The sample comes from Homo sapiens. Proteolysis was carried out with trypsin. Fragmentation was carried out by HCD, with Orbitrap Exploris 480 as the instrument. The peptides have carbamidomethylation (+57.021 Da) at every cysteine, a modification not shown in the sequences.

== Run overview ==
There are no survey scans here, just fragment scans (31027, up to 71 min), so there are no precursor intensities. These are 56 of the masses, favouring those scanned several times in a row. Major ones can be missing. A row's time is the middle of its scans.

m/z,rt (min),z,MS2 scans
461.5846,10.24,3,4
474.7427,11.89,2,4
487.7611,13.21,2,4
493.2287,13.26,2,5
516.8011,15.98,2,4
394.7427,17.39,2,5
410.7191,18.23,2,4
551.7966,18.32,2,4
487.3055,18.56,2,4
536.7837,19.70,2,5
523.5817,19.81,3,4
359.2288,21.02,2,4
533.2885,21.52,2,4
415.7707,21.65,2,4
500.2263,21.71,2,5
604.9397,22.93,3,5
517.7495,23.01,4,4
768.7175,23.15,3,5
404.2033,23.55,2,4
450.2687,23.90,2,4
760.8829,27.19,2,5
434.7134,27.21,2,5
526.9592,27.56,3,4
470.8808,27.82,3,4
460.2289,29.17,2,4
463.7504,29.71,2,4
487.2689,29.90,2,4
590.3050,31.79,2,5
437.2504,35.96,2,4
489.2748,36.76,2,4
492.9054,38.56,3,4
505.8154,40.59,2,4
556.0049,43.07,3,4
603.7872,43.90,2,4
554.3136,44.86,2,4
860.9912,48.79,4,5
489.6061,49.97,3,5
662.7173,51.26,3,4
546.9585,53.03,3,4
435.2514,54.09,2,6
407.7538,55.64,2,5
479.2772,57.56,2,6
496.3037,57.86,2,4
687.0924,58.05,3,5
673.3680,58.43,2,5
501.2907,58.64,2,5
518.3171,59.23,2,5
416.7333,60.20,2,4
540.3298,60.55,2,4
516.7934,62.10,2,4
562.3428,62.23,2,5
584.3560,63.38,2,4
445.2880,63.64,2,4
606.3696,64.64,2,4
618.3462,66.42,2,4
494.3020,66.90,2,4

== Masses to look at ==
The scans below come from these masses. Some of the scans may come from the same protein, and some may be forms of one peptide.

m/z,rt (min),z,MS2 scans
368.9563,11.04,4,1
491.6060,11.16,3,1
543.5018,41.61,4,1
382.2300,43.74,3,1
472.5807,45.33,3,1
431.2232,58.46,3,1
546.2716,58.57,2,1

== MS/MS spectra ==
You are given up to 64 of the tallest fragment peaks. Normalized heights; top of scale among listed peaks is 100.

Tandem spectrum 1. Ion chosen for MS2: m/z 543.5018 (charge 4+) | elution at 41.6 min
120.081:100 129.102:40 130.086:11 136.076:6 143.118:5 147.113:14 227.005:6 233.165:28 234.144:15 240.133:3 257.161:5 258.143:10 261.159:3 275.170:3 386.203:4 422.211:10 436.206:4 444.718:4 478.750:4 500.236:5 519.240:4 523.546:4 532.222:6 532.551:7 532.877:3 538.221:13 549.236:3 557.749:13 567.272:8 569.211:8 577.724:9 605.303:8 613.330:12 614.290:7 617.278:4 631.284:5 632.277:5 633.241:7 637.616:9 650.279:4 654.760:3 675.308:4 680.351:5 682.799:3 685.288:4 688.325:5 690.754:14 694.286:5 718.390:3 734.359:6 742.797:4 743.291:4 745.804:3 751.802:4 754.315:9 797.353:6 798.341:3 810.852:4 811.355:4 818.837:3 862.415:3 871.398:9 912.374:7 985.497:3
ID: FLGLYRDEHQDFMDEQK
Conf.: firm, 99%
Source protein: Small ribosomal subunit protein mS33 (MRPS33, Q9Y291)
Ion assignments:
120.08: imm(F)
129.10: y1-18
233.17: a2
147.11: y1
130.09: y1-17
258.14: y2-17
637.62: y15^3
912.37: y7
136.08: imm(Y)
797.35: y6
257.16: y2-18
632.28: y5-18
519.24: y4
675.31: y16^3
650.28: y5
386.20: y3-18
275.17: y2
261.16: b2

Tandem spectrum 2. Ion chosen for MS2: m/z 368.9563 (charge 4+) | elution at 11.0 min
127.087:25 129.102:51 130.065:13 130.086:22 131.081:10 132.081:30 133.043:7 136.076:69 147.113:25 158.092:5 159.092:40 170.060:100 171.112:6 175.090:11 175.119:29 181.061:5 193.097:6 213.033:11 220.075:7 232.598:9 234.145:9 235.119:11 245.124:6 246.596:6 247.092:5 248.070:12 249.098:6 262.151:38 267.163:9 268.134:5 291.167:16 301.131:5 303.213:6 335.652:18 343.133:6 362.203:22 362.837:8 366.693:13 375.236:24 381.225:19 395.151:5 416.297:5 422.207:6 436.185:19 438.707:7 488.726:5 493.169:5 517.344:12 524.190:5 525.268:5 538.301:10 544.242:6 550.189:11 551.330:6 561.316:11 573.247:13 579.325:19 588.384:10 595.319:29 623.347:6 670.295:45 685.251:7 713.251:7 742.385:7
ID: AMQRPETAATLKR
Conf.: good, 90%
Source protein: Small ribosomal subunit protein bS6m (MRPS6, P82932)
Ion assignments:
175.12: y1
517.34: y4
235.12: b4-18^2
175.09: a2
588.38: y5
303.21: y2
158.09: y1-17
416.30: y3

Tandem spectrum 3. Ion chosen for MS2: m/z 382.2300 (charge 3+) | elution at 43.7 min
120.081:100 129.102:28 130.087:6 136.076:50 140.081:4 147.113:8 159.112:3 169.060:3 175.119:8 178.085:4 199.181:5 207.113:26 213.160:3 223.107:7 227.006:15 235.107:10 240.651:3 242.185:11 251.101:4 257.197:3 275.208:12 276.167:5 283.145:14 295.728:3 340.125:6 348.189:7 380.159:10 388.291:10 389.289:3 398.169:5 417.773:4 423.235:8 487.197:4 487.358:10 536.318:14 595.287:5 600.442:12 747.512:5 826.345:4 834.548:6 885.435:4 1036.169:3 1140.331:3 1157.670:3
ID: FYSFLVLKK
Conf.: firm, 99%
Source protein: Double-strand-break repair protein rad21 homolog (RAD21, O60216) (or a close relative)
Ion assignments:
120.08: imm(F)
136.08: imm(Y)
129.10: y1-18
207.11: internal SF-28
283.15: a2
600.44: y5
275.21: y2
242.19: internal LK
388.29: y3
380.16: b3-18
235.11: internal SF
487.36: y4
147.11: y1
223.11: internal YS-28
348.19: internal SFL
130.09: y1-17
834.55: y7
398.17: b3
747.51: y6
417.77: y7^2
251.10: internal YS
257.20: y2-18
213.16: internal LV

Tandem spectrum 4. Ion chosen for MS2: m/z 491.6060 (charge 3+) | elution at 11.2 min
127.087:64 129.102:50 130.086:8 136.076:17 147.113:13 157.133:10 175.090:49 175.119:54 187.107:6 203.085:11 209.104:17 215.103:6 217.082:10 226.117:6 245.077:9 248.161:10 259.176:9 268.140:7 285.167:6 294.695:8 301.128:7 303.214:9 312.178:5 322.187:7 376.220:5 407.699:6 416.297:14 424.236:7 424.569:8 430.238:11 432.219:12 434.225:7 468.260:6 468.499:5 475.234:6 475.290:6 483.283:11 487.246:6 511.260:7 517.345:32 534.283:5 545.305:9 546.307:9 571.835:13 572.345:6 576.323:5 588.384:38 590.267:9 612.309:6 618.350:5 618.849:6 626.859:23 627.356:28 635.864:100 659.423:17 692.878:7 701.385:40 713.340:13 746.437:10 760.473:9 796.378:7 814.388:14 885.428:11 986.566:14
The same neutral mass as scan 2, in a different charge state and at about the same time. Shared peaks include scan 2's y1, y2, y3, y4 and y5.
ID: AMQRPETAATLKR
Conf.: firm, 99%
Source protein: Small ribosomal subunit protein bS6m (MRPS6, P82932)
Ion assignments:
635.86: y11^2
175.12: y1
175.09: a2
701.39: y12^2
588.38: y5
517.35: y4
627.36: y11-17^2
626.86: y11-18^2
659.42: y6
416.30: y3
814.39: b7
986.57: y9
713.34: b6
571.84: y10^2
885.43: b8
203.09: b2
259.18: y4^2
303.21: y2
760.47: y7
294.70: y5^2
692.88: y12-17^2
511.26: internal QRPE
796.38: b7-18
407.70: b7^2
285.17: internal QR
487.25: b4

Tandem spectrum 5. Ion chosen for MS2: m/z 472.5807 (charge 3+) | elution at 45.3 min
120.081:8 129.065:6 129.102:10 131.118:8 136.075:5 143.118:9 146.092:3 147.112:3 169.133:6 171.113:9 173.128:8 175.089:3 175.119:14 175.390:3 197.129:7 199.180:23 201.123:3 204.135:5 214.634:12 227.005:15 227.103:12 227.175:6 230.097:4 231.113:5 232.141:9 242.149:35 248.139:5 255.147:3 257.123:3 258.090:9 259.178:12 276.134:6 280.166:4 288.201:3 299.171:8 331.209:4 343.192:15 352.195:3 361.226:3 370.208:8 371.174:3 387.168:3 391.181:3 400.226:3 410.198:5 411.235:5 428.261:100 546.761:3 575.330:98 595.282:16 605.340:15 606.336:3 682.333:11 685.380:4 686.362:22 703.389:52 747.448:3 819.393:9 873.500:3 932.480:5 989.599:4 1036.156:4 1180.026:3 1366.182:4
ID: LLPCLHSFCLR
Conf.: good, 90%
Source protein: E3 ubiquitin-protein ligase TRIM33 (TRIM33, Q9UPN9)
Ion assignments:
199.18: a2
595.28: y9^2
175.12: y1
682.33: y5
819.39: y6
120.08: imm(F)
227.18: b2
410.20: y6^2
932.48: y7
546.76: y8^2
288.20: y2

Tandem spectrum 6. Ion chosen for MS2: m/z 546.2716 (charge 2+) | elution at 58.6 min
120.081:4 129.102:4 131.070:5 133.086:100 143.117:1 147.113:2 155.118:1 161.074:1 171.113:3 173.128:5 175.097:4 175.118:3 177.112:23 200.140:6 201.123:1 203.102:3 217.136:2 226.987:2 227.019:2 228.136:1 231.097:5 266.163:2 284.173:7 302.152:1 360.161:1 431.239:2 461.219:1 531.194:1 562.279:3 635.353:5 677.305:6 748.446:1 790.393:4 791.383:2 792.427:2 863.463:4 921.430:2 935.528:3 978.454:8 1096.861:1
ID: IGMIDMFHK
Conf.: firm, 99%
Source protein: Protein S100-A7 (S100A7, P31151) (or a close relative)
Ion assignments:
978.45: y8
284.17: y2
677.31: y5
790.39: y6
129.10: y1-18
120.08: imm(F)
171.11: b2
562.28: y4
266.16: y2-18
431.24: y3
147.11: y1
921.43: y7
302.15: b3
143.12: a2
461.22: y7^2

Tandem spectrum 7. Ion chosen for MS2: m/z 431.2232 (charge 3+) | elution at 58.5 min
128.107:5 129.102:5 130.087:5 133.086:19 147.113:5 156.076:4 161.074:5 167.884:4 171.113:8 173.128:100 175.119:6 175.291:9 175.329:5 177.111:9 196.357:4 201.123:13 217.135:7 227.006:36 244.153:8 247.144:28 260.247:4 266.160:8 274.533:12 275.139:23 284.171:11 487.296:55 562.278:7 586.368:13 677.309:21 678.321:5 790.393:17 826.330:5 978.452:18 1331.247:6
Relative to scan 6, the neutral mass is about 200.12 Da heavier. The peaks in common include that scan's y1, y2, y4, y5, y6 and y8.
ID: SIIGMIDMFHK
Conf.: firm, 99%
Source protein: Protein S100-A7 (S100A7, P31151) (or a close relative)
Ion assignments:
173.13: a2
677.31: y5
978.45: y8
790.39: y6
201.12: b2
284.17: y2
171.11: internal IG
266.16: y2-18
562.28: y4
130.09: y1-17
129.10: y1-18
147.11: y1

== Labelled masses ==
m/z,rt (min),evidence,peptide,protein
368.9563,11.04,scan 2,AMQRPETAATLKR,MRPS6
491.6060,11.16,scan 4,AMQRPETAATLKR,MRPS6
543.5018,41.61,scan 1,FLGLYRDEHQDFMDEQK,MRPS33
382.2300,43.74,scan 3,FYSFLVLKK,RAD21 (or a close relative)
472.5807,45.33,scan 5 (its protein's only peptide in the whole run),LLPCLHSFCLR,TRIM33 (rests on one peptide)
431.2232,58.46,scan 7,SIIGMIDMFHK,S100A7 (or a close relative)
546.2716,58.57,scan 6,IGMIDMFHK,S100A7 (or a close relative)

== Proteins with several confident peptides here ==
- Scans 6 and 7: 2 peptides of Protein S100-A7 (S100A7, P31151). These scans cover residues 9-19 of its 101 residues. Each could also come from a close relative.